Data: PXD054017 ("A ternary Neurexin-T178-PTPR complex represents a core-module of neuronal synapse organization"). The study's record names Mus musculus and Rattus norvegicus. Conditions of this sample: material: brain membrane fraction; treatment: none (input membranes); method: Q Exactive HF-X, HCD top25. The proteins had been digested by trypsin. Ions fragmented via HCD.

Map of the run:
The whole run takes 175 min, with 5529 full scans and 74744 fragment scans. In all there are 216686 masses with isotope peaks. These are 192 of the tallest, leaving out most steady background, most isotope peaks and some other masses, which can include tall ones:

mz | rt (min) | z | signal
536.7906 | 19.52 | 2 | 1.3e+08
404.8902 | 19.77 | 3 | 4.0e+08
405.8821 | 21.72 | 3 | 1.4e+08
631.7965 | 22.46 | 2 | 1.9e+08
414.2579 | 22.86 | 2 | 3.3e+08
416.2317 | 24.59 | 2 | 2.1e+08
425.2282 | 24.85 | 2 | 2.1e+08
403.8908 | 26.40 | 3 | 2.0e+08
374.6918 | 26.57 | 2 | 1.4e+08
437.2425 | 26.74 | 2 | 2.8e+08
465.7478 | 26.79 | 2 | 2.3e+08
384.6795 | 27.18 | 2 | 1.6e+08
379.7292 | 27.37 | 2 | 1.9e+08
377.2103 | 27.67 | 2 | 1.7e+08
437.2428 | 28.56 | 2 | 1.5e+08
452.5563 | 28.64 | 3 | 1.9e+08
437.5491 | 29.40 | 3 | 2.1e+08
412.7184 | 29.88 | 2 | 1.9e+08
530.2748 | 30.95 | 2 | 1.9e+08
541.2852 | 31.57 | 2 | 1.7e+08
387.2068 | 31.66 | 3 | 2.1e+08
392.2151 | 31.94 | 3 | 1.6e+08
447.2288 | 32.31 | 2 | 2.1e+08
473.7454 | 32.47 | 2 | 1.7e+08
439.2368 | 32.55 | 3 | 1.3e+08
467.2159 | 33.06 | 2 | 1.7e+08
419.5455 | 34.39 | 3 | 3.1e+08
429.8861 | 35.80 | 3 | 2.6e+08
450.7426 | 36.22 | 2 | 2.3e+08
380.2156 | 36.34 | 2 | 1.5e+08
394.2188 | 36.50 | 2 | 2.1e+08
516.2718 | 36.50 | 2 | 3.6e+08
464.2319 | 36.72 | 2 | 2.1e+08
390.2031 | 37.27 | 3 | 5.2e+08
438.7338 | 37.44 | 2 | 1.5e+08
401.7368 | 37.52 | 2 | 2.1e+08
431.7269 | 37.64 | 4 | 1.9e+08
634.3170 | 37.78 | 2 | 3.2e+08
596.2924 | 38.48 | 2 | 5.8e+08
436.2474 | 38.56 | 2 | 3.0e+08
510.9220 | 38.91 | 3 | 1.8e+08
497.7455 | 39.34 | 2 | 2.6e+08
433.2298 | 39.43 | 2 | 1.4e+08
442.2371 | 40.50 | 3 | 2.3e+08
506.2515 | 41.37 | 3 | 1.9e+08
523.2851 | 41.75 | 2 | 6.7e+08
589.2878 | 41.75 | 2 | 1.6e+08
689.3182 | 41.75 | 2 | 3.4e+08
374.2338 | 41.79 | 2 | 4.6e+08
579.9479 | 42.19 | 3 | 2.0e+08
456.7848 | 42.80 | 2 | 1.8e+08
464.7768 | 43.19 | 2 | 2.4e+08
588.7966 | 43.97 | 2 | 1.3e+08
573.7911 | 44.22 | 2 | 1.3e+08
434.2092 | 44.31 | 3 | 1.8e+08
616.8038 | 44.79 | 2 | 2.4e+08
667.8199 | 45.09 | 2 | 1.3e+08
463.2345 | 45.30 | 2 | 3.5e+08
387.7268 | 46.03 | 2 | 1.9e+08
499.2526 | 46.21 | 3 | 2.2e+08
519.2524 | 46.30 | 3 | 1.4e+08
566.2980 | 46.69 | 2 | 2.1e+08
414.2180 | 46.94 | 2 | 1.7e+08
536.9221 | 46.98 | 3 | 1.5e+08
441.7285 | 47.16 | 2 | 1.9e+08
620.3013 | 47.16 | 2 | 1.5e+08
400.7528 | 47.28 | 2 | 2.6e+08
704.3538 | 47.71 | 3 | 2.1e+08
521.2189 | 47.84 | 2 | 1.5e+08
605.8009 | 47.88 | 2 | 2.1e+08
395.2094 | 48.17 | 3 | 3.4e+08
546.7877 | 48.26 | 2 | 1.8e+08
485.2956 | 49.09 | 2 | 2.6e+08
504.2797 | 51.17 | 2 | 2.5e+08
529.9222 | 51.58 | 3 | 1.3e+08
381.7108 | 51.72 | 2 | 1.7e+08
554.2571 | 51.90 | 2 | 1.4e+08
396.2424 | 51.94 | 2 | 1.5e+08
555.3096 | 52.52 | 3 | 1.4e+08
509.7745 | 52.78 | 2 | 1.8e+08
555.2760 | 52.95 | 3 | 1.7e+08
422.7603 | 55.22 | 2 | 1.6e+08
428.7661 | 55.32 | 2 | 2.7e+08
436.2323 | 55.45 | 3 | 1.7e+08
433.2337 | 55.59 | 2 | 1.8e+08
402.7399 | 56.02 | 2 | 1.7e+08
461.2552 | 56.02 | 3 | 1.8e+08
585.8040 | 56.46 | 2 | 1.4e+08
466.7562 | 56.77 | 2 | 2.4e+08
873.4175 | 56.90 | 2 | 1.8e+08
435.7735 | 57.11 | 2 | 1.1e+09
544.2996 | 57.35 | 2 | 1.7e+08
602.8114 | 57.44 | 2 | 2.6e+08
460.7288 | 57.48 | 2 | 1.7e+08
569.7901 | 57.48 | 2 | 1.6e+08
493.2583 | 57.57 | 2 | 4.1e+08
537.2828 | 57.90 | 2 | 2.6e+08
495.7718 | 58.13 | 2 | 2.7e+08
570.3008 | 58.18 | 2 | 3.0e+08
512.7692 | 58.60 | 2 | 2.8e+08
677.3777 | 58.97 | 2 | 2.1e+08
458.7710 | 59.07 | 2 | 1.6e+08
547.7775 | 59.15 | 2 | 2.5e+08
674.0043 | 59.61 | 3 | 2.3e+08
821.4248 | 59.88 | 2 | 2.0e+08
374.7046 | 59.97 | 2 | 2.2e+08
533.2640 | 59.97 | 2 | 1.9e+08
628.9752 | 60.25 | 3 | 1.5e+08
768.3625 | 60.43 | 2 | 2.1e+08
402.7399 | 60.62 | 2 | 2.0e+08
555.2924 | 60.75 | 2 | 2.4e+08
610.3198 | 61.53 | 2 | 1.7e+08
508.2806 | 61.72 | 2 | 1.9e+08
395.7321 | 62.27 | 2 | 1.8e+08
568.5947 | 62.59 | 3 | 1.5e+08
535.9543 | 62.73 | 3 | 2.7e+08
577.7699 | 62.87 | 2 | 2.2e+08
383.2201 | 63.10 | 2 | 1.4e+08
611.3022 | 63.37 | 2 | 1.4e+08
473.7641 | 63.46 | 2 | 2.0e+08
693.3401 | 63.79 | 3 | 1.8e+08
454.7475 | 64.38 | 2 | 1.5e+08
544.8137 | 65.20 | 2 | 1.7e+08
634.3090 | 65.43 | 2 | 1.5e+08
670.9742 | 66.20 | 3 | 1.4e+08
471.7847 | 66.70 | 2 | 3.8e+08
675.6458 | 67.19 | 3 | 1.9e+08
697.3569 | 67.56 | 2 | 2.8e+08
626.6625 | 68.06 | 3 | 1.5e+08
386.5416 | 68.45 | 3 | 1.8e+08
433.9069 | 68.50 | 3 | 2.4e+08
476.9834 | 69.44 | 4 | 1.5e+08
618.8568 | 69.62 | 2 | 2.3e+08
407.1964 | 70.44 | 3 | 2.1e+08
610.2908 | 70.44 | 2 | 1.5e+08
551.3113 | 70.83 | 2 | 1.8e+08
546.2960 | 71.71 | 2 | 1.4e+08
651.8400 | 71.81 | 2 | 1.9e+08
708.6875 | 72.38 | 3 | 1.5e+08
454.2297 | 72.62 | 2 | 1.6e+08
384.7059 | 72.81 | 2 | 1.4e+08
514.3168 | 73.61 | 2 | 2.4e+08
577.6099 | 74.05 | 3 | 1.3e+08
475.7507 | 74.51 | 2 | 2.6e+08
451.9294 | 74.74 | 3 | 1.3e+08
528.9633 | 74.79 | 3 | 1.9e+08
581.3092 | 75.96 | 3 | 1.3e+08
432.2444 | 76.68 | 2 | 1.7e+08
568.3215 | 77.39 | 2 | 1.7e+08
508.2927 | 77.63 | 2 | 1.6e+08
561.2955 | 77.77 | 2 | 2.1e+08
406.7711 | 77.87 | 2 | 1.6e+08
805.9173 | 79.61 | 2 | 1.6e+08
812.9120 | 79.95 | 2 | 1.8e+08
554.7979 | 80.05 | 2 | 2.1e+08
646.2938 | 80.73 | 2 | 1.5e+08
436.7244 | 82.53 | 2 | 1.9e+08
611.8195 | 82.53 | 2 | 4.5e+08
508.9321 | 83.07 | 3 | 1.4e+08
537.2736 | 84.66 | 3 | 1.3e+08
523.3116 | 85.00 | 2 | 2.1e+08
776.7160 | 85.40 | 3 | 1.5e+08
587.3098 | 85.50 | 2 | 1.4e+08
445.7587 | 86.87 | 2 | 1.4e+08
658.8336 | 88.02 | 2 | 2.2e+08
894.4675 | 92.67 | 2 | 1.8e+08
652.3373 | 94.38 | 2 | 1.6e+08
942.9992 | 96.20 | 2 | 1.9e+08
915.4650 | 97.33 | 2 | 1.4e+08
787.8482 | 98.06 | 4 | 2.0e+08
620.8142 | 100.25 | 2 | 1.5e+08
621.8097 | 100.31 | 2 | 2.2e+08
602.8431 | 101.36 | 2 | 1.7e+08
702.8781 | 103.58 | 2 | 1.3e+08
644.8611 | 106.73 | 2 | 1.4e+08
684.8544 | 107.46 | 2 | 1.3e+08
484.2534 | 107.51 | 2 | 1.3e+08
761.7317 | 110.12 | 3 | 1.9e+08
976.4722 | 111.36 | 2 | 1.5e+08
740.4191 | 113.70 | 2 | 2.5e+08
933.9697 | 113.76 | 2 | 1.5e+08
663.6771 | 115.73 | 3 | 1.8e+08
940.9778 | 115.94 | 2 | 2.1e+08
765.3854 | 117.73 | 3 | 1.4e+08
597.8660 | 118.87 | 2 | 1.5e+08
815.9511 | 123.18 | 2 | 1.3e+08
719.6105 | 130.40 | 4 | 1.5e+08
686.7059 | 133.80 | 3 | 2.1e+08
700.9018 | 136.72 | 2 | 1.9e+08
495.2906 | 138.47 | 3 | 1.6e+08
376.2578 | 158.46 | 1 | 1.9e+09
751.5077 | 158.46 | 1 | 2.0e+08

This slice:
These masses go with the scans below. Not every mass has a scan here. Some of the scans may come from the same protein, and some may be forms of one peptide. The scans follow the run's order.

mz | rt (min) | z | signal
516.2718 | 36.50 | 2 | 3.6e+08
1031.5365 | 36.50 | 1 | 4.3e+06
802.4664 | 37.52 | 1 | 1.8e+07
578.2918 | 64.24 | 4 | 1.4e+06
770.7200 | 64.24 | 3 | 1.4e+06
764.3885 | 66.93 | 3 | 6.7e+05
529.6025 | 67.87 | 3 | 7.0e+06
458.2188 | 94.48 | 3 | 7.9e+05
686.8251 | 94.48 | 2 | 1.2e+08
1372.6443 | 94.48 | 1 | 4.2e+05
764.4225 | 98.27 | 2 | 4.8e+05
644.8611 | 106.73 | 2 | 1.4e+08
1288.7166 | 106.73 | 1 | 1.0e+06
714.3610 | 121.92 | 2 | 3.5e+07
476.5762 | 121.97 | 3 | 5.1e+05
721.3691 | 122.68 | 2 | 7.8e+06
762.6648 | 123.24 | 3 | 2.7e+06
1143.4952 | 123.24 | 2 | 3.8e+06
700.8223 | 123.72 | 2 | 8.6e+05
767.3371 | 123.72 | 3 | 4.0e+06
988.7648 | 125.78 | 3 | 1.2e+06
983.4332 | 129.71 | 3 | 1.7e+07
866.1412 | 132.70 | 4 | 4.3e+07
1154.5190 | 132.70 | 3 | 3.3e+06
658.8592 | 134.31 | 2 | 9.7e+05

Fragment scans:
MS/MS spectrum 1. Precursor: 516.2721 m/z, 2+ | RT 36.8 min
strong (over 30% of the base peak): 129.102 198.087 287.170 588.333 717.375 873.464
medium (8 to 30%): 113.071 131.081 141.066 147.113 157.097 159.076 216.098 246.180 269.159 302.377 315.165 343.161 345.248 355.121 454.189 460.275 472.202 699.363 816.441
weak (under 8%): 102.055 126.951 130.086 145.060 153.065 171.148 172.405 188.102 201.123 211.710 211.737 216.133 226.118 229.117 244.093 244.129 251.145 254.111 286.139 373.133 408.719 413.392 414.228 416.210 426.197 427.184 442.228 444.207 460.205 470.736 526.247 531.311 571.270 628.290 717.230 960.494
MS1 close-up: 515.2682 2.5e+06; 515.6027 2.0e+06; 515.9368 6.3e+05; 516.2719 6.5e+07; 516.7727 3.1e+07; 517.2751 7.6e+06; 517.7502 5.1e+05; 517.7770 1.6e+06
Match: ASGVEGADVVK (near certain, 99%)
From: Hexokinase-1 (Hk1, P17710)
Fragment ions: 717.375 y7; 588.333 y6; 129.102 y1-H2O; 198.087 b3-H2O; 873.464 y9; 287.170 a4; 131.081 a2; 159.076 b2; 699.363 y7-H2O; 246.180 y2; 216.098 b3; 147.113 y1; 345.248 y3; 315.165 b4; 343.161 internal-GVEG; 157.097 internal-GV; 816.441 y8; 141.066 b2-H2O; 460.275 y4; 531.311 y5; 426.197 b5-H2O; 130.086 y1-NH3; 444.207 b5; 244.129 internal-SGV; 960.494 y10; 373.133 internal-EGAD; 229.117 internal-VE; 226.118 internal-SGV-H2O; 244.093 internal-GAD; 286.139 internal-GVE; 201.123 internal-VE-CO; 102.055 Imm-E; 188.102 a3; 145.060 internal-SG; 416.210 a5

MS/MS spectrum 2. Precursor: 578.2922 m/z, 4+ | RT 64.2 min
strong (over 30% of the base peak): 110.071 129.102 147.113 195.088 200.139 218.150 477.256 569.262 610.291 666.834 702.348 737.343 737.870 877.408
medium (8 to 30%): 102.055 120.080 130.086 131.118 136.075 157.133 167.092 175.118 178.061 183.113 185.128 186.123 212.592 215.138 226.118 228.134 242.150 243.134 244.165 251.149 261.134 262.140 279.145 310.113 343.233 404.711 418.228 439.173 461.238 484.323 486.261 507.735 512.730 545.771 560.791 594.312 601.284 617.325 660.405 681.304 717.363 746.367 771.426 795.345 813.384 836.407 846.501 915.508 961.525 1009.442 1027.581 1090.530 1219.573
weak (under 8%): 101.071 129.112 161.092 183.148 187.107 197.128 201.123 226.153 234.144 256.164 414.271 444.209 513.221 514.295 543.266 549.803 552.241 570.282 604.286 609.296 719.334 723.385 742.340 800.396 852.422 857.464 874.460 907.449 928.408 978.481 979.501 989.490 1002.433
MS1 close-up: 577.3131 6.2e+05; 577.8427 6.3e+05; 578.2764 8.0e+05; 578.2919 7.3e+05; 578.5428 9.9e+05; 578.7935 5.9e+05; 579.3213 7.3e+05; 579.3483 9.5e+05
Match: GKFTTSDVAAIETDKEGVQN(+0.98)AK (very likely, 95%); else GKFTTSDVAAIETDKEGVQ(+0.98)NAK (long shot, 5%)
From: Hexokinase-1 (Hk1, P17710)
Fragment ions under the best match: 129.102 y1-H2O; 147.113 y1; 737.343 b7; 737.870 y14^2; 610.291 y11^2; 218.150 y2; 666.834 y12^2; 200.139 y2-H2O; 702.348 y13^2; 130.086 y1-NH3; 601.284 y11-H2O^2; 545.771 y10^2; 120.080 Imm-F; 836.407 b8; 242.150 internal-VAA; 617.325 y6; 186.123 b2; 102.055 Imm-E; 746.367 y7; 461.238 y4; 1090.530 y10; 167.092 y3^2; 1219.573 y11; 978.481 b10; 907.449 b9; 874.460 y8; 989.490 y9; 101.071 Imm-Q; 719.334 b7-H2O; 201.123 y2-NH3; 256.164 internal-AAI; 444.209 y4-NH3

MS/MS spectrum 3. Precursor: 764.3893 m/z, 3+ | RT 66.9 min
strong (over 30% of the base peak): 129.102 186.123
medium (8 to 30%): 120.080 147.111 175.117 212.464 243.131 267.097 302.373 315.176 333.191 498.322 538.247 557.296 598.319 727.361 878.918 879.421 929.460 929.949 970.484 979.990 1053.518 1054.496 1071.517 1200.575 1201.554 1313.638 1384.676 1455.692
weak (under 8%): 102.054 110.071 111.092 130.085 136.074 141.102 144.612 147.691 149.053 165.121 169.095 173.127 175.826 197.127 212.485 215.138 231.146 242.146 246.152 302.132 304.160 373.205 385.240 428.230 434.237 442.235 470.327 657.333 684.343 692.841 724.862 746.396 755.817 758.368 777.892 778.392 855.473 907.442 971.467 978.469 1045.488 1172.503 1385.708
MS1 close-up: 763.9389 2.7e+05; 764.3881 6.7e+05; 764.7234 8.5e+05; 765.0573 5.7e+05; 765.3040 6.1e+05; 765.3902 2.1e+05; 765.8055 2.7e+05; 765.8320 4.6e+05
Match: unidentified

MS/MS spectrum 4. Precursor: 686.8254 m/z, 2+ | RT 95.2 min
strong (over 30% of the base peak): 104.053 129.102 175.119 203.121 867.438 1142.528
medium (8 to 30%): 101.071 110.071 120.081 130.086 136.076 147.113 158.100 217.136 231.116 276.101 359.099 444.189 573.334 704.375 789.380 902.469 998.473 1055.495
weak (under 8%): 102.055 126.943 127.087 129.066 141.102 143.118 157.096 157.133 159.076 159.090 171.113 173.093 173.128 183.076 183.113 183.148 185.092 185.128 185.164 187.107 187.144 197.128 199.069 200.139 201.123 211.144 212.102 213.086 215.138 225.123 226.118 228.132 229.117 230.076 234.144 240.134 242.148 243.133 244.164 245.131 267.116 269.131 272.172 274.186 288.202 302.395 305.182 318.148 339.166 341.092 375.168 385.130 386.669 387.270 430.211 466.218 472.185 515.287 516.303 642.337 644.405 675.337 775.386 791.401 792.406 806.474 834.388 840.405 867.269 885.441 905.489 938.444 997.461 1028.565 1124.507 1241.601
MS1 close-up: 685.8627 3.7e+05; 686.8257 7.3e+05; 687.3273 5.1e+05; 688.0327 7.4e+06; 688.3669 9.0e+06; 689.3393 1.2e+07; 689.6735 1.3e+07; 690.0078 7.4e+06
Match: MVSGMYMGELVR (near certain, 99%)
From: Hexokinase-1 (Hk1, P17710)
Fragment ions: 203.121 a2; 1142.528 y10; 867.438 y7; 175.119 y1; 104.053 Imm-M; 231.116 b2; 704.375 y6; 136.076 Imm-Y; 1055.495 y9; 573.334 y5; 276.101 internal-SGM; 998.473 y8; 387.270 y3; 1241.601 y11; 102.055 Imm-E; 187.107 internal-VS; 318.148 b3; 215.138 internal-EL-CO; 225.123 internal-EL-H2O; 243.133 internal-EL; 274.186 y2; 1124.507 y10-H2O; 375.168 b4

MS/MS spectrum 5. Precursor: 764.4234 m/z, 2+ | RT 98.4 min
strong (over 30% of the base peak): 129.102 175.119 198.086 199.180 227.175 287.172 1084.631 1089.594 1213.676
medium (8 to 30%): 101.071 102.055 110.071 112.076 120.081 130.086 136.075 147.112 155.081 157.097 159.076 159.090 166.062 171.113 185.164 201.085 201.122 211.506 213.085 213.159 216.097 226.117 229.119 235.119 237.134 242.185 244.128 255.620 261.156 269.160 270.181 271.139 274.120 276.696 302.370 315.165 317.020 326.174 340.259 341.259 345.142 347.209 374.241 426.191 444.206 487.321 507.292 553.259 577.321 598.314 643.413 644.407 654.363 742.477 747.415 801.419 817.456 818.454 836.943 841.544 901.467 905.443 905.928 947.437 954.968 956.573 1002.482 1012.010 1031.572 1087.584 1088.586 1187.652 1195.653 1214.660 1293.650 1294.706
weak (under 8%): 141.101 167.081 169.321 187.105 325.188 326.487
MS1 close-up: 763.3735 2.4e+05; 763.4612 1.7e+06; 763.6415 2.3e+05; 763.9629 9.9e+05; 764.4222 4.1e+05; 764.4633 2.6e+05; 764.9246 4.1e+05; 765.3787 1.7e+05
Relative to scan 1, the neutral mass is about 496.30 Da heavier. Shared peaks include scan 1's b2, b3, b4, b5 and y1. Moved by the same mass: that scan's y2 to 742.477 (y6 here), y3 to 841.544 (y7 here), y4 to 956.573 (y8 here), y6 to 1084.631 (y10 here), y7 to 1213.676 (y11 here).
Match: ASGVEGADVVK(+27.99)LLNK (very likely, 90%)
From: Hexokinase-1 (Hk1, P17710)
Fragment ions: 129.102 y1-H2O; 287.172 a4; 198.086 b3-H2O; 1084.631 y10; 1213.676 y11; 1214.660 y11 M+1; 956.573 y8; 643.413 y5; 216.097 b3; 742.477 y6; 261.156 y2; 487.321 y4; 147.112 y1; 315.165 b4; 102.055 Imm-E; 244.128 y2-NH3; 159.076 b2; 841.544 y7; 1195.653 y11-H2O; 374.241 y3; 130.086 y1-NH3; 644.407 y5 M+1; 444.206 b5; 426.191 b5-H2O

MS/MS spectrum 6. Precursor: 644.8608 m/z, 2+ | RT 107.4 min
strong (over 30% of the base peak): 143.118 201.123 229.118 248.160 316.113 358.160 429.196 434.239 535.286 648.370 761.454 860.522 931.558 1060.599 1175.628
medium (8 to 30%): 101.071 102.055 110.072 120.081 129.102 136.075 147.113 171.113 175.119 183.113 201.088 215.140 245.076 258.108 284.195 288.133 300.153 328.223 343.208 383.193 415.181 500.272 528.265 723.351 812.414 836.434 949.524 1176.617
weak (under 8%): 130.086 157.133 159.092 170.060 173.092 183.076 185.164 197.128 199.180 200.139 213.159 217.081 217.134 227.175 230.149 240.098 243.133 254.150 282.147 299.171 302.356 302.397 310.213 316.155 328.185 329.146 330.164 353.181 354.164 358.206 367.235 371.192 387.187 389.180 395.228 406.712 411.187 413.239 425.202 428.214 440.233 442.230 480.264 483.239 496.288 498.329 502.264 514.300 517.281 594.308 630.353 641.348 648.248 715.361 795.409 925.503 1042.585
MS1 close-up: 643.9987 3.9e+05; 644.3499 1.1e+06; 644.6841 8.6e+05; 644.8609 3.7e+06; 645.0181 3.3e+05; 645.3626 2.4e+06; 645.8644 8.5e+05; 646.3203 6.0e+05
Match: IDEAVLITWTK (near certain, 99%)
From: Hexokinase-1 (Hk1, P17710)
Fragment ions: 229.118 b2; 761.454 y6; 535.286 y4; 201.123 a2; 316.113 internal-DEA; 648.370 y5; 860.522 y7; 358.160 b3; 1175.628 y10; 1060.599 y9; 434.239 y3; 931.558 y8; 429.196 b4; 248.160 y2; 415.181 internal-DEAV; 245.076 internal-DE; 528.265 b5; 201.088 internal-EA; 288.133 internal-TW; 147.113 y1; 1176.617 y10 M+1; 129.102 y1-H2O; 102.055 Imm-E; 300.153 internal-EAV; 328.223 internal-LIT; 284.195 internal-AVL; 500.272 a5; 215.140 internal-IT; 159.092 Imm-W; 199.180 internal-LI-CO; 227.175 internal-LI; 173.092 internal-EA-CO; 411.187 b4-H2O; 330.164 a3; 641.348 b6; 130.086 y1-NH3; 213.159 internal-VL; 389.180 internal-TWT; 1042.585 y9-H2O; 230.149 y2-H2O; 514.300 internal-LITW; 413.239 internal-EAVL; 217.081 internal-DE-CO; 282.147 internal-EAV-H2O; 517.281 y4-H2O; 630.353 y5-H2O; 310.213 internal-LIT-H2O; 185.164 internal-VL-CO; 502.264 internal-ITWT; 183.076 internal-EA-H2O; 197.128 internal-IT-H2O
Likely also present: AVQEIAEQLLLENHPAR, charge 3, m/z 644.35; its peaks: 171.113 b2; 175.119 y1; 299.171 b3; 343.208 y3; 428.214 b4; 480.264 y4; 594.308 y5; 723.351 y6; 836.434 y7; 949.524 y8

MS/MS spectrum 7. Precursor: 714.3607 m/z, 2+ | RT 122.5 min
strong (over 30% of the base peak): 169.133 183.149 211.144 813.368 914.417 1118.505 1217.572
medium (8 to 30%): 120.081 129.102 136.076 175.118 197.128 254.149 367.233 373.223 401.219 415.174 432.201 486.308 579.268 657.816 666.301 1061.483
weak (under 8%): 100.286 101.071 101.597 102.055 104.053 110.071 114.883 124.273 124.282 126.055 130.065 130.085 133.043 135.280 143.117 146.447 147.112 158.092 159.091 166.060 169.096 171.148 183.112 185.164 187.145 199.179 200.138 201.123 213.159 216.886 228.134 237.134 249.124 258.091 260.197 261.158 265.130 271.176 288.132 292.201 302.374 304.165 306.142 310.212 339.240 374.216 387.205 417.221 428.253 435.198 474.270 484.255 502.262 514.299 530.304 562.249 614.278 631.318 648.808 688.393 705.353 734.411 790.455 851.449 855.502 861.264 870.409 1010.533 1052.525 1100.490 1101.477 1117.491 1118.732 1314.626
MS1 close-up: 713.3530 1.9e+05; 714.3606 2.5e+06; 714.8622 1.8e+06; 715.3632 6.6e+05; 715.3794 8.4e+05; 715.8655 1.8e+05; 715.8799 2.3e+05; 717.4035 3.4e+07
Match: LPVGFTFSFPC(+57.02)R (near certain, 99%)
From: Hexokinase-1 (Hk1, P17710)
Fragment ions: 1118.505 y9; 914.417 y7; 1217.572 y10; 211.144 b2; 169.133 internal-PV-CO; 813.368 y6; 183.149 a2; 657.816 y11^2; 197.128 internal-PV; 666.301 y5; 432.201 y3; 120.081 Imm-F; 1061.483 y8; 254.149 internal-PVG; 175.118 y1; 367.233 b4; 415.174 y3-NH3; 579.268 y4; 401.219 internal-PVGF; 486.308 a5; 1314.626 y11; 310.212 b3; 648.808 y11-H2O^2; 1100.490 y9-H2O; 514.299 b5; 705.353 parent-H2O^2; 339.240 a4; 292.201 b3-H2O; 1101.477 y9-NH3; 502.262 internal-PVGFT; 158.092 y1-NH3; 258.091 internal-PC(+57.02); 306.142 internal-GFT; 288.132 internal-GFT-H2O; 304.165 internal-VGF; 249.124 internal-FT; 133.043 Imm-C(cam)

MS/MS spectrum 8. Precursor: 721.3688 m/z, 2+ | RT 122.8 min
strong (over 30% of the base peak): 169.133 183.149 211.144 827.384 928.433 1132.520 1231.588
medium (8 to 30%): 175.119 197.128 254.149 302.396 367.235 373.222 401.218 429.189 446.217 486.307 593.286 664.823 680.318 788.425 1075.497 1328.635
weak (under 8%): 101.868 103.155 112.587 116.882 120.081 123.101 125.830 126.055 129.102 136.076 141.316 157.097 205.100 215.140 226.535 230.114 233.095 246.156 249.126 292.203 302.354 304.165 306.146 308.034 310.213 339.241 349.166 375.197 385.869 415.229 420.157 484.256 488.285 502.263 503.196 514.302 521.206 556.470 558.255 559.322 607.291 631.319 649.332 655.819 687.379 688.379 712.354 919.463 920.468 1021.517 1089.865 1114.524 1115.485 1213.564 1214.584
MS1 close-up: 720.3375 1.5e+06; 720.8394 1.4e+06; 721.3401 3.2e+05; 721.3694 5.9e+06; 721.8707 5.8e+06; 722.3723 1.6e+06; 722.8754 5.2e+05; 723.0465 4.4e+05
Against scan 7, the neutral mass is about 14.02 Da heavier. The peaks in common include scan 7's b2, b3, b4, b5 and y1. Shifted by that mass: scan 7's y3 to 446.217, y4 to 593.286, y5 to 680.318, y6 to 827.384, y7 to 928.433.
Match: LPVGFTFSFPC(+71.04)R (likely, 75%)
From: Hexokinase-1 (Hk1, P17710), if the peptide is right
Fragment ions: 1132.520 y9; 928.433 y7; 1231.588 y10; 211.144 b2; 169.133 internal-PV-CO; 827.384 y6; 183.149 a2; 664.823 y11^2; 680.318 y5; 446.217 y3; 197.128 internal-PV; 1075.497 y8; 254.149 internal-PVG; 593.286 y4; 486.307 a5; 429.189 y3-NH3; 367.235 b4; 175.119 y1; 401.218 internal-PVGF; 1328.635 y11; 120.081 Imm-F; 310.213 b3; 655.819 y11-H2O^2; 502.263 internal-PVGFT; 1114.524 y9-H2O; 712.354 parent-H2O^2; 339.241 a4; 514.302 b5; 205.100 internal-GF; 1213.564 y10-H2O; 292.203 b3-H2O; 304.165 internal-VGF; 157.097 internal-VG; 1115.485 y9-NH3; 649.332 internal-PVGFTF; 306.146 internal-GFT; 607.291 y10-H2O^2; 249.126 internal-FT; 1214.584 y10-H2O M+1; 349.166 y2; 558.255 y9-NH3^2; 129.102 internal-VG-CO

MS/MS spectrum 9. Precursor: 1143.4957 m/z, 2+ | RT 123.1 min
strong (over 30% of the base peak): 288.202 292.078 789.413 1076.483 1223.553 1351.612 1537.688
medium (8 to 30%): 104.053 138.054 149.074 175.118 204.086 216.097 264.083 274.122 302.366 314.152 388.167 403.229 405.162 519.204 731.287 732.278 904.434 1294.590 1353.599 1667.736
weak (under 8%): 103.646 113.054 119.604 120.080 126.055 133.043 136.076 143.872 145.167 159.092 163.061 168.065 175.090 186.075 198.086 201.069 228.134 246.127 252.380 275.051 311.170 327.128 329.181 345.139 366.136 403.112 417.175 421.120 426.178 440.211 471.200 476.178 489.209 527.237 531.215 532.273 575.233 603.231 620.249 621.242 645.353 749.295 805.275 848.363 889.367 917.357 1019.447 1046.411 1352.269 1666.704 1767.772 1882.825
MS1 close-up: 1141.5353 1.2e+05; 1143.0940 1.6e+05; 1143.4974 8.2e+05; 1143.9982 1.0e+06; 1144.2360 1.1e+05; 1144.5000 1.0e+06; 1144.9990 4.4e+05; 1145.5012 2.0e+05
Match: MC(+57.02)INTEWGAFGDDGSLEDIR (near certain, 99%)
From: Hexokinase-1 (Hk1, P17710)
Fragment ions: 288.202 y2; 292.078 b2; 1351.612 y13; 1076.483 y10; 1537.688 y14; 789.413 y7; 1223.553 y11; 904.434 y8; 175.118 y1; 1294.590 y12; 405.162 b3; 403.229 y3; 216.097 internal-NT; 388.167 internal-C(+57.02)IN; 519.204 b4; 104.053 Imm-M; 264.083 a2; 274.122 internal-C(+57.02)I; 731.287 b6-H2O; 645.353 y5; 749.295 b6; 532.273 y4; 246.127 internal-C(+57.02)I-CO; 133.043 Imm-C(cam); 327.128 internal-NTE-H2O; 329.181 internal-INT; 620.249 b5; 345.139 internal-NTE; 1767.772 y16; 417.175 internal-TEW; 489.209 internal-C(+57.02)INT; 228.134 internal-IN; 603.231 b5-NH3; 531.215 internal-NTEW; 1046.411 b9-NH3; 311.170 internal-INT-H2O; 917.357 b7-H2O; 198.086 internal-NT-H2O; 621.242 b5 M+1; 120.080 Imm-F; 159.092 Imm-W

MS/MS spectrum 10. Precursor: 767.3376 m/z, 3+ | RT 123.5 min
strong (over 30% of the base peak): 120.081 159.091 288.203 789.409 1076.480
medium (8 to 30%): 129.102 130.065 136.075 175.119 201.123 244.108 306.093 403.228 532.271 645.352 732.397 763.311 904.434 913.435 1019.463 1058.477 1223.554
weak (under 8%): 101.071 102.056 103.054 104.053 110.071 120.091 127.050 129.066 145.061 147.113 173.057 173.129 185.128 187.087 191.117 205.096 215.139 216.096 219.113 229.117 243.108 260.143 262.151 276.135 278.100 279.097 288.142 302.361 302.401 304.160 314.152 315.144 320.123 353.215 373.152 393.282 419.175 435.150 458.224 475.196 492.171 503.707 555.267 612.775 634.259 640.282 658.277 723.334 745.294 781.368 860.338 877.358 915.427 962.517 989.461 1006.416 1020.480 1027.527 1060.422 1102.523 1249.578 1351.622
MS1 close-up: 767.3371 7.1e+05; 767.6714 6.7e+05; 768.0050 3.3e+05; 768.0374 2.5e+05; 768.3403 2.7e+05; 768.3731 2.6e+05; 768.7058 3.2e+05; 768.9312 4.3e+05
Against scan 9, this peptide measures about 14.01 Da heavier. Recurring here: scan 9's y3, y4, y5, y7, y8, y10, y11 and y13. Shifted by that mass: that scan's b2 to 306.093, b3 to 419.175, b5 to 634.259, b6 to 763.311.
Match: MC(+71.04)INTEWGAFGDDGSLEDIR (likely, 70%)
From: Hexokinase-1 (Hk1, P17710), if the peptide is right
Fragment ions: 120.081 Imm-F; 288.203 y2; 1076.480 y10; 789.409 y7; 159.091 Imm-W; 904.434 y8; 175.119 y1; 1019.463 y9; 1223.554 y11; 645.352 y5; 732.397 y6; 403.228 y3; 306.093 b2; 532.271 y4; 763.311 b6; 244.108 internal-WG; 1058.477 y10-H2O; 201.123 internal-SL; 101.071 internal-GA-CO; 205.096 internal-FG; 320.123 internal-FGD; 435.150 internal-FGDD; 102.056 Imm-E; 104.053 Imm-M; 191.117 internal-AF-CO; 1006.416 b8; 1020.480 y9 M+1; 278.100 a2; 745.294 b6-H2O; 315.144 internal-WGA; 129.066 internal-GA; 288.142 internal-C(+71.04)I; 1351.622 y13; 1060.422 b9-NH3; 419.175 b3; 219.113 internal-AF; 145.061 internal-GS; 276.135 internal-GAF; 634.259 b5; 173.057 internal-GD; 373.152 internal-EWG; 173.129 internal-SL-CO; 260.143 internal-C(+71.04)I-CO; 229.117 internal-DI; 458.224 internal-INTE; 216.096 internal-NT; 127.050 internal-GS-H2O

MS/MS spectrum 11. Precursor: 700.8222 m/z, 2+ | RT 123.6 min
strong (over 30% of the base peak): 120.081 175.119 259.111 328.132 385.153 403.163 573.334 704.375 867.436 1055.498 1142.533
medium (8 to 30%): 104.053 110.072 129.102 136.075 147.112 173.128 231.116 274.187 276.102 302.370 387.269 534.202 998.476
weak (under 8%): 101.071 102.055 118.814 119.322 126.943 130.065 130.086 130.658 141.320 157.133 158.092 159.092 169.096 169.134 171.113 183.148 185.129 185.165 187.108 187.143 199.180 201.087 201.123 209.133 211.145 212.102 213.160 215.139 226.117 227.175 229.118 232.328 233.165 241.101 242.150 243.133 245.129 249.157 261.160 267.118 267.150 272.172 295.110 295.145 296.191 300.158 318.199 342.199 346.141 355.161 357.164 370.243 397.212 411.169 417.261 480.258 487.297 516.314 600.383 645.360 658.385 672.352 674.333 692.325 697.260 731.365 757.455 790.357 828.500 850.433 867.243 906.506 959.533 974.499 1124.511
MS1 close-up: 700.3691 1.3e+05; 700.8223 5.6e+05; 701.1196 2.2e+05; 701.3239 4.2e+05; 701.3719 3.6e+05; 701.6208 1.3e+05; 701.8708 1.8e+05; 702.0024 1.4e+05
Against scan 4, this peptide measures about 27.99 Da heavier. Recurring here: scan 4's y2, y3, y5, y6, y7, y8, y9 and y10. Shifted by that mass: that scan's b2 to 259.111, b3 to 346.141, b4 to 403.163.
Match: (+27.99)-MVSGMYMGELVR (very likely, 85%)
From: Hexokinase-1 (Hk1, P17710)
Fragment ions: 867.436 y7; 385.153 b4-H2O; 704.375 y6; 573.334 y5; 175.119 y1; 1055.498 y9; 259.111 b2; 1142.533 y10; 403.163 b4; 328.132 b3-H2O; 136.075 Imm-Y; 998.476 y8; 104.053 Imm-M; 534.202 b5; 387.269 y3; 231.116 a2; 274.187 y2; 276.102 internal-SGM; 185.165 internal-LV-CO; 243.133 internal-EL; 213.160 internal-LV; 215.139 internal-EL-CO; 102.055 Imm-E; 516.314 y4; 346.141 b3; 295.110 internal-MY; 169.096 internal-VS-H2O; 267.118 internal-MY-CO; 1124.511 y10-H2O; 697.260 b6; 370.243 y3-NH3; 300.158 internal-GEL; 187.108 internal-VS; 241.101 b2-H2O; 158.092 y1-NH3; 342.199 internal-ELV

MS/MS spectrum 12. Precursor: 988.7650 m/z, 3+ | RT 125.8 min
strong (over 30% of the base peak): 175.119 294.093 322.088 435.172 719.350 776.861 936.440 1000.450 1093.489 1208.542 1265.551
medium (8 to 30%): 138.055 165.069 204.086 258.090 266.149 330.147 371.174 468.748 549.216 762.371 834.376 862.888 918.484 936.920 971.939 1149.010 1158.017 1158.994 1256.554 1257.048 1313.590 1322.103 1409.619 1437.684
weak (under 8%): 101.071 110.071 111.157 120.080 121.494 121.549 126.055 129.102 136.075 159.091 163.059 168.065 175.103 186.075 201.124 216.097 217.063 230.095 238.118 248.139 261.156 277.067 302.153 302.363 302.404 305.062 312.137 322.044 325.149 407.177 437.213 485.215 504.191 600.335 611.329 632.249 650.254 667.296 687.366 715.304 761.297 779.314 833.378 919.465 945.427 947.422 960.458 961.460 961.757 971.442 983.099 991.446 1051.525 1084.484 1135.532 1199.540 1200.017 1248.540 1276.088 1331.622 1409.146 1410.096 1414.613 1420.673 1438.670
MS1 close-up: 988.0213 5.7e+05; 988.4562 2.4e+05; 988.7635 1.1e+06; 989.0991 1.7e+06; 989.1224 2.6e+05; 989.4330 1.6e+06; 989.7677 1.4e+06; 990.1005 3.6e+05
Match: M(+15.99)C(+71.04)INTEWGAFGDDGSLEDIRTEFDR (very likely, 90%)
From: Hexokinase-1 (Hk1, P17710)
Fragment ions: 1000.450 y18^2; 1093.489 y19^2; 322.088 b2; 719.350 y12^2; 435.172 b3; 1265.551 y22^2; 175.119 y1; 776.861 y13^2; 294.093 a2; 1208.542 y21^2; 862.888 y15^2; 1158.017 y20^2; 468.748 y7^2; 1257.048 y22-NH3^2; 1322.103 y23^2; 971.939 y17^2; 371.174 b3-CH4SO; 1149.010 y20-H2O^2; 918.484 y7-H2O; 549.216 b4; 1437.684 y12; 1256.554 y22-H2O^2; 834.376 y14^2; 1313.590 y23-NH3^2; 258.090 b2-CH4SO; 159.091 Imm-W; 216.097 internal-NT; 437.213 y3; 120.080 Imm-F; 407.177 a3; 632.249 b5-H2O; 919.465 y7-NH3; 761.297 b6-H2O; 991.446 y18-H2O^2; 1084.484 y19-H2O^2; 485.215 b4-CH4SO; 667.296 y5; 650.254 b5; 325.149 y5-H2O^2; 1438.670 y12 M+1; 1051.525 y8; 201.124 internal-SL; 1199.540 y21-H2O^2; 779.314 b6; 1420.673 y12-NH3; 715.304 b6-CH4SO; 1200.017 b21^2

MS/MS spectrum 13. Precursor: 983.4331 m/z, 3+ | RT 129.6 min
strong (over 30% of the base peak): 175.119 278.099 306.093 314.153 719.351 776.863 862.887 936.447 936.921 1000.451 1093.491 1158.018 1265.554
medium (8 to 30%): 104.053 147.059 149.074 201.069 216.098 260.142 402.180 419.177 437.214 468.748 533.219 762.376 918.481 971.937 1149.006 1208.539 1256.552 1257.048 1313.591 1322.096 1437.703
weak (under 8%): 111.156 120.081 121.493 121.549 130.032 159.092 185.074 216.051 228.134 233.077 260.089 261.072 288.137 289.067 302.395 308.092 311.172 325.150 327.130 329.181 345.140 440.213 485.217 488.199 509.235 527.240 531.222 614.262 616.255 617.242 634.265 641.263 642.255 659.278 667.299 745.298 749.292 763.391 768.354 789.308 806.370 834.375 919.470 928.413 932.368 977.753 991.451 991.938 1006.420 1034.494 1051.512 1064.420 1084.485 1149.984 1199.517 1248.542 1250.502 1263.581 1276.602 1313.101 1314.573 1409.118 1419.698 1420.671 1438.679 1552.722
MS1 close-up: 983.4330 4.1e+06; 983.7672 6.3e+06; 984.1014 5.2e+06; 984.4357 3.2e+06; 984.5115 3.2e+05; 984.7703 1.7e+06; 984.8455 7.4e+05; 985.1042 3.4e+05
Relative to scan 12, the neutral mass is about 16.00 Da lighter. Shared peaks include that scan's y15^2, y17^2, y18^2, y19^2, y20^2, y21^2, y22^2 and y23^2. Moved by the same mass: scan 12's b2 to 306.093, b3 to 419.177, b4 to 533.219, b5 to 634.265.
Match: MC(+71.04)INTEWGAFGDDGSLEDIRTEFDR (very likely, 90%)
From: Hexokinase-1 (Hk1, P17710)
Fragment ions: 1000.451 y18^2; 1093.491 y19^2; 306.093 b2; 719.351 y12^2; 278.099 a2; 175.119 y1; 1265.554 y22^2; 776.863 y13^2; 862.887 y15^2; 1158.018 y20^2; 1208.539 y21^2; 1322.096 y23^2; 468.748 y7^2; 1257.048 y22-NH3^2; 971.937 y17^2; 104.053 Imm-M; 419.177 b3; 260.142 internal-C(+71.04)I-CO; 216.098 internal-NT; 918.481 y7-H2O; 437.214 y3; 1256.552 b22^2; 402.180 internal-C(+71.04)IN; 1149.006 y20-H2O^2; 1437.703 y12; 1313.591 y23-NH3^2; 533.219 b4; 634.265 b5; 667.299 y5; 919.470 y7-NH3; 345.140 internal-NTE; 834.375 y14^2; 288.137 internal-C(+71.04)I; 991.451 y18-H2O^2; 991.938 y18-NH3^2; 1084.485 y19-H2O^2; 745.298 b6-H2O; 228.134 internal-IN; 329.181 internal-INT; 159.092 Imm-W; 120.081 Imm-F; 531.222 internal-NTEW; 617.242 b5-NH3; 1034.494 y8-NH3; 977.753 parent-NH3^3; 1419.698 y12-H2O; 1199.517 y21-H2O^2; 327.130 internal-NTE-H2O; 1313.101 y23-H2O^2; 311.172 internal-INT-H2O; 1051.512 y8; 1420.671 y12-NH3; 1006.420 b8; 616.255 b5-H2O; 325.150 y5-H2O^2; 260.089 internal-DGS; 806.370 y6-NH3; 1552.722 y13; 768.354 y13-NH3^2; 1409.118 y24^2; 932.368 b7-NH3; 1276.602 y10-NH3

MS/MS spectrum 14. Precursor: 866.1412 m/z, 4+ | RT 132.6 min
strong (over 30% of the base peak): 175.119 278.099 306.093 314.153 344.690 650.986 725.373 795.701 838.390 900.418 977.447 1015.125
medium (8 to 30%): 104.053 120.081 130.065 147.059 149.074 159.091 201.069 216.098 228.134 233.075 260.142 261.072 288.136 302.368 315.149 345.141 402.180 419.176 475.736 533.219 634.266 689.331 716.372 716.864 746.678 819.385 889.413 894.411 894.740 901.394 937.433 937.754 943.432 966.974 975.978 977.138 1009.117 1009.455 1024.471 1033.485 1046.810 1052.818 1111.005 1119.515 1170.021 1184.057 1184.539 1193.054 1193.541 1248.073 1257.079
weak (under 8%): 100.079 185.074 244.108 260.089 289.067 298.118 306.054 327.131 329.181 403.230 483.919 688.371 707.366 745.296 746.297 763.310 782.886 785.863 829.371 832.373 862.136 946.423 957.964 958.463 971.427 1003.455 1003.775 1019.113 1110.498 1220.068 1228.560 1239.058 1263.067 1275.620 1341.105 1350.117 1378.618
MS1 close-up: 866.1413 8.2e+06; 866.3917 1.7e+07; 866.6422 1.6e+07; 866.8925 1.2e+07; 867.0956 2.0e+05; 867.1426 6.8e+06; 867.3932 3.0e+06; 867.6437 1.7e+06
Relative to scan 13, the neutral mass is about 513.26 Da heavier. Recurring here: that scan's b2, b3, b4, b5 and y1. Shifted by that mass, divided by the ion's charge: that scan's y7^2 to 725.373 (y11^2 here), y12^2 to 975.978 (y16^2 here), y13^2 to 1033.485 (y17^2 here), y15^2 to 1119.515 (y19^2 here), y17^2 to 1228.560 (y21^2 here).
Match: MC(+71.04)INTEWGAFGDDGSLEDIRTEFDRELDR (likely, 75%)
From: Hexokinase-1 (Hk1, P17710), if the peptide is right
Fragment ions: 838.390 y22^3; 306.093 b2; 900.418 y23^3; 175.119 y1; 278.099 a2; 1015.125 y26^3; 795.701 y20^3; 725.373 y11^2; 650.986 y16^3; 344.690 y5^2; 975.978 y16^2; 1052.818 y27^3; 943.432 y24^3; 104.053 Imm-M; 746.678 y19^3; 819.385 y21^3; 216.098 internal-NT; 159.091 Imm-W; 260.142 internal-C(+71.04)I-CO; 1119.515 y19^2; 689.331 y17^3; 419.176 b3; 716.372 y11-H2O^2; 1033.485 y17^2; 1257.079 y22^2; 966.974 y16-H2O^2; 315.149 internal-WGA; 120.081 Imm-F; 1193.054 y20^2; 1111.005 y19-NH3^2; 1184.539 y20-NH3^2; 1184.057 y20-H2O^2; 475.736 y7^2; 716.864 y11-NH3^2; 1193.541 y20^2 M+1; 288.136 internal-C(+71.04)I; 345.141 internal-NTE; 402.180 internal-C(+71.04)IN; 533.219 b4; 228.134 internal-IN; 634.266 b5; 483.919 y11^3; 244.108 internal-WG; 327.131 internal-NTE-H2O; 1220.068 y21-NH3^2; 782.886 y12^2; 688.371 y5; 1350.117 y23^2; 1228.560 y21^2; 1110.498 y19-H2O^2; 329.181 internal-INT; 403.230 y3; 763.310 b6; 260.089 internal-DGS; 1341.105 y23-H2O^2; 745.296 b6-H2O

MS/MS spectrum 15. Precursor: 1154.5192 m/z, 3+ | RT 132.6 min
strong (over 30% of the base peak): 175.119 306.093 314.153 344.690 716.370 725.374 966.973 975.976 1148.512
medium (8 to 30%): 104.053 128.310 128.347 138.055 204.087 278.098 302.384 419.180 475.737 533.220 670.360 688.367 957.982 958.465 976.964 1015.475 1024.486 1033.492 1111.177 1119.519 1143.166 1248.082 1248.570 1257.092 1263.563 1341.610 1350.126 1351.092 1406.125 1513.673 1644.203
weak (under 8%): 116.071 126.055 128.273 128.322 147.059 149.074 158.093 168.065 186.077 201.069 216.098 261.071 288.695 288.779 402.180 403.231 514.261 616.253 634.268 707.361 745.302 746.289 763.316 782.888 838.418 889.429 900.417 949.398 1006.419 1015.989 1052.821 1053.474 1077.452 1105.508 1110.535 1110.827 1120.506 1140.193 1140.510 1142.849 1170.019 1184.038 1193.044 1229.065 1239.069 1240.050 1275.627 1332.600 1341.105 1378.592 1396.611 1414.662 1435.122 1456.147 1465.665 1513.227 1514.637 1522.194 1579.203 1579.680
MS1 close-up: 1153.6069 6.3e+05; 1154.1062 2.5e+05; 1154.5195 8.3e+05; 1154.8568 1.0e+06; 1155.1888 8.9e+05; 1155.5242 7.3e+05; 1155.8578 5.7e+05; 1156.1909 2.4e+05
Relative to scan 13, the neutral mass is about 513.26 Da heavier. Recurring here: scan 13's b2, b3, b4, b5, b8 and y1. Moved by the same mass, divided by the ion's charge: scan 13's y7^2 to 725.374 (y11^2 here), y12^2 to 975.976 (y16^2 here), y13^2 to 1033.492 (y17^2 here), y15^2 to 1119.519 (y19^2 here), y18^2 to 1257.092 (y22^2 here).
Match: MC(+71.04)INTEWGAFGDDGSLEDIRTEFDRELDR (likely, 75%)
From: Hexokinase-1 (Hk1, P17710), if the peptide is right
Fragment ions: 175.119 y1; 975.976 y16^2; 306.093 b2; 725.374 y11^2; 344.690 y5^2; 966.973 y16-H2O^2; 716.370 y11-H2O^2; 1148.512 parent-H2O^3; 278.098 a2; 1033.492 y17^2; 1248.570 y22-NH3^2; 1341.610 y23-NH3^2; 1024.486 y17-H2O^2; 1350.126 y23^2; 1119.519 y19^2; 1513.673 y26-NH3^2; 688.367 y5; 1248.082 y22-H2O^2; 1644.203 b28^2; 475.737 y7^2; 419.180 b3; 1257.092 y22^2; 1111.177 y28^3 M+1; 533.220 b4; 104.053 Imm-M; 1406.125 y24-NH3^2; 670.360 y5-H2O; 634.268 b5; 745.302 b6-H2O; 1110.827 y28^3; 1465.665 b25^2; 403.231 y3; 1193.044 y20^2; 514.261 y4-H2O; 782.888 y12^2; 1414.662 y24^2; 763.316 b6; 1184.038 y20-H2O^2; 1341.105 y23-H2O^2; 949.398 b7; 216.098 internal-NT; 1077.452 b9; 402.180 internal-C(+71.04)IN; 1522.194 y26^2; 616.253 b5-H2O; 1456.147 y25-H2O^2; 1110.535 y19-H2O^2; 158.093 y1-NH3; 1006.419 b8; 1052.821 y27^3; 838.418 y13-H2O^2; 746.289 b6-NH3

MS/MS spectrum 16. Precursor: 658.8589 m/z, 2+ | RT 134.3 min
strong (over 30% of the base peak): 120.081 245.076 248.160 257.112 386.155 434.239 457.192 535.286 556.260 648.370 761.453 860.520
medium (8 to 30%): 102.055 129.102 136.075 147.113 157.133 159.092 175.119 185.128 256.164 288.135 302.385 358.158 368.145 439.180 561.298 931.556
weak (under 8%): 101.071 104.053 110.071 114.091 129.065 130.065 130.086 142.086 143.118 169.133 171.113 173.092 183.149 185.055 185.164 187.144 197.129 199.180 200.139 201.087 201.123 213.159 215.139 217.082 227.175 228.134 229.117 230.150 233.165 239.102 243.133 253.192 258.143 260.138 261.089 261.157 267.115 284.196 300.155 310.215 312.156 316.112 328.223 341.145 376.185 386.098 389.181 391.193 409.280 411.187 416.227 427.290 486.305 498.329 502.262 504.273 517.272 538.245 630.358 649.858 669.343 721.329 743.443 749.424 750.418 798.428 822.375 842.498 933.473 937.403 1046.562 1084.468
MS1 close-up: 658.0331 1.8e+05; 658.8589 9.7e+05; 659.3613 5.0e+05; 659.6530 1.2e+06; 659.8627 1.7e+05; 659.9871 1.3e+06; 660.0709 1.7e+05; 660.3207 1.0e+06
Compared with scan 6, the neutral mass is about 28.00 Da heavier. Shared peaks include that scan's y1, y2, y3, y4, y5, y6, y7 and y8. Moved by the same mass: that scan's b2 to 257.112, b3 to 386.155, b4 to 457.192, b5 to 556.260, b6 to 669.343.
Match: (+27.99)-IDEAVLITWTK (very likely, 85%)
From: Hexokinase-1 (Hk1, P17710)
Fragment ions: 457.192 b4; 386.155 b3; 761.453 y6; 535.286 y4; 257.112 b2; 245.076 internal-DE; 860.520 y7; 556.260 b5; 648.370 y5; 434.239 y3; 248.160 y2; 102.055 Imm-E; 147.113 y1; 931.556 y8; 129.102 y1-H2O; 159.092 Imm-W; 439.180 b4-H2O; 368.145 b3-H2O; 288.135 internal-TW; 358.158 a3; 669.343 b6; 130.086 y1-NH3; 328.223 internal-LIT; 199.180 internal-LI-CO; 230.150 y2-H2O; 215.139 internal-IT; 260.138 internal-TW-CO; 227.175 internal-LI; 284.196 internal-AVL; 114.091 a1; 213.159 internal-VL; 217.082 internal-DE-CO; 143.118 internal-AV-CO; 185.164 internal-VL-CO; 416.227 y3-H2O; 517.272 y4-H2O; 187.144 internal-IT-CO; 316.112 internal-DEA; 538.245 b5-H2O; 229.117 a2; 743.443 y6-H2O; 201.087 internal-EA; 310.215 internal-LIT-H2O; 197.129 internal-IT-H2O; 171.113 internal-AV; 427.290 internal-VLIT; 389.181 internal-TWT; 173.092 internal-EA-CO; 502.262 internal-ITWT; 142.086 b1; 300.155 internal-EAV; 239.102 b2-H2O; 630.358 y5-H2O

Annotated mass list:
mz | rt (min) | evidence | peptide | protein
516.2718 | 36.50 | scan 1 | ASGVEGADVVK | Hk1
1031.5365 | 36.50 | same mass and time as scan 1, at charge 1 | ASGVEGADVVK | Hk1
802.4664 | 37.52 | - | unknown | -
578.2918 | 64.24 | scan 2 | GKFTTSDVAAIETDKEGVQN(+0.98)AK (site uncertain) | Hk1
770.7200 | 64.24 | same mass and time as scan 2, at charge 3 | GKFTTSDVAAIETDKEGVQN(+0.98)AK (site uncertain) | Hk1
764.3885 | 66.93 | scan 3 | unknown | -
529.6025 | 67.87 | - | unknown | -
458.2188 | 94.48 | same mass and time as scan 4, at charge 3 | MVSGMYMGELVR | Hk1
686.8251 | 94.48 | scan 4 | MVSGMYMGELVR | Hk1
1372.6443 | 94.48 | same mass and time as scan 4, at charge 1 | MVSGMYMGELVR | Hk1
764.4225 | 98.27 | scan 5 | ASGVEGADVVK(+27.99)LLNK | Hk1
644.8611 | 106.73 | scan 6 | IDEAVLITWTK | Hk1
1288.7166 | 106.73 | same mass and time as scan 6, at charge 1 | IDEAVLITWTK | Hk1
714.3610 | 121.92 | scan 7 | LPVGFTFSFPC(+57.02)R | Hk1
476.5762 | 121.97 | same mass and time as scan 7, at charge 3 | LPVGFTFSFPC(+57.02)R | Hk1
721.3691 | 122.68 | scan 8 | LPVGFTFSFPC(+71.04)R (uncertain) | Hk1, if the peptide is right
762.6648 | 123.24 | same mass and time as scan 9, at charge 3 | MC(+57.02)INTEWGAFGDDGSLEDIR | Hk1
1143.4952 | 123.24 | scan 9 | MC(+57.02)INTEWGAFGDDGSLEDIR | Hk1
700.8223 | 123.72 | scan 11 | (+27.99)-MVSGMYMGELVR | Hk1
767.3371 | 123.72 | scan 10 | MC(+71.04)INTEWGAFGDDGSLEDIR (uncertain) | Hk1, if the peptide is right
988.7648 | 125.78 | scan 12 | M(+15.99)C(+71.04)INTEWGAFGDDGSLEDIRTEFDR | Hk1
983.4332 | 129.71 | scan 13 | MC(+71.04)INTEWGAFGDDGSLEDIRTEFDR | Hk1
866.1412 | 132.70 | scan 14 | MC(+71.04)INTEWGAFGDDGSLEDIRTEFDRELDR (uncertain) | Hk1, if the peptide is right
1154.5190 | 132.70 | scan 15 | MC(+71.04)INTEWGAFGDDGSLEDIRTEFDRELDR (uncertain) | Hk1, if the peptide is right
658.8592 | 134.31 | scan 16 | (+27.99)-IDEAVLITWTK | Hk1

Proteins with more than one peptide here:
- Scans 1, 2, 4, 5, 6, 7, 9, 11, 12, 13 and 16: 8 peptides of Hexokinase-1 (Hk1, P17710). These scans cover residues 204-215, 219-229, 233-247, 311-335, 352-363 and 388-409 of its 974 residues. Scans 8, 10, 14 and 15 may belong here too.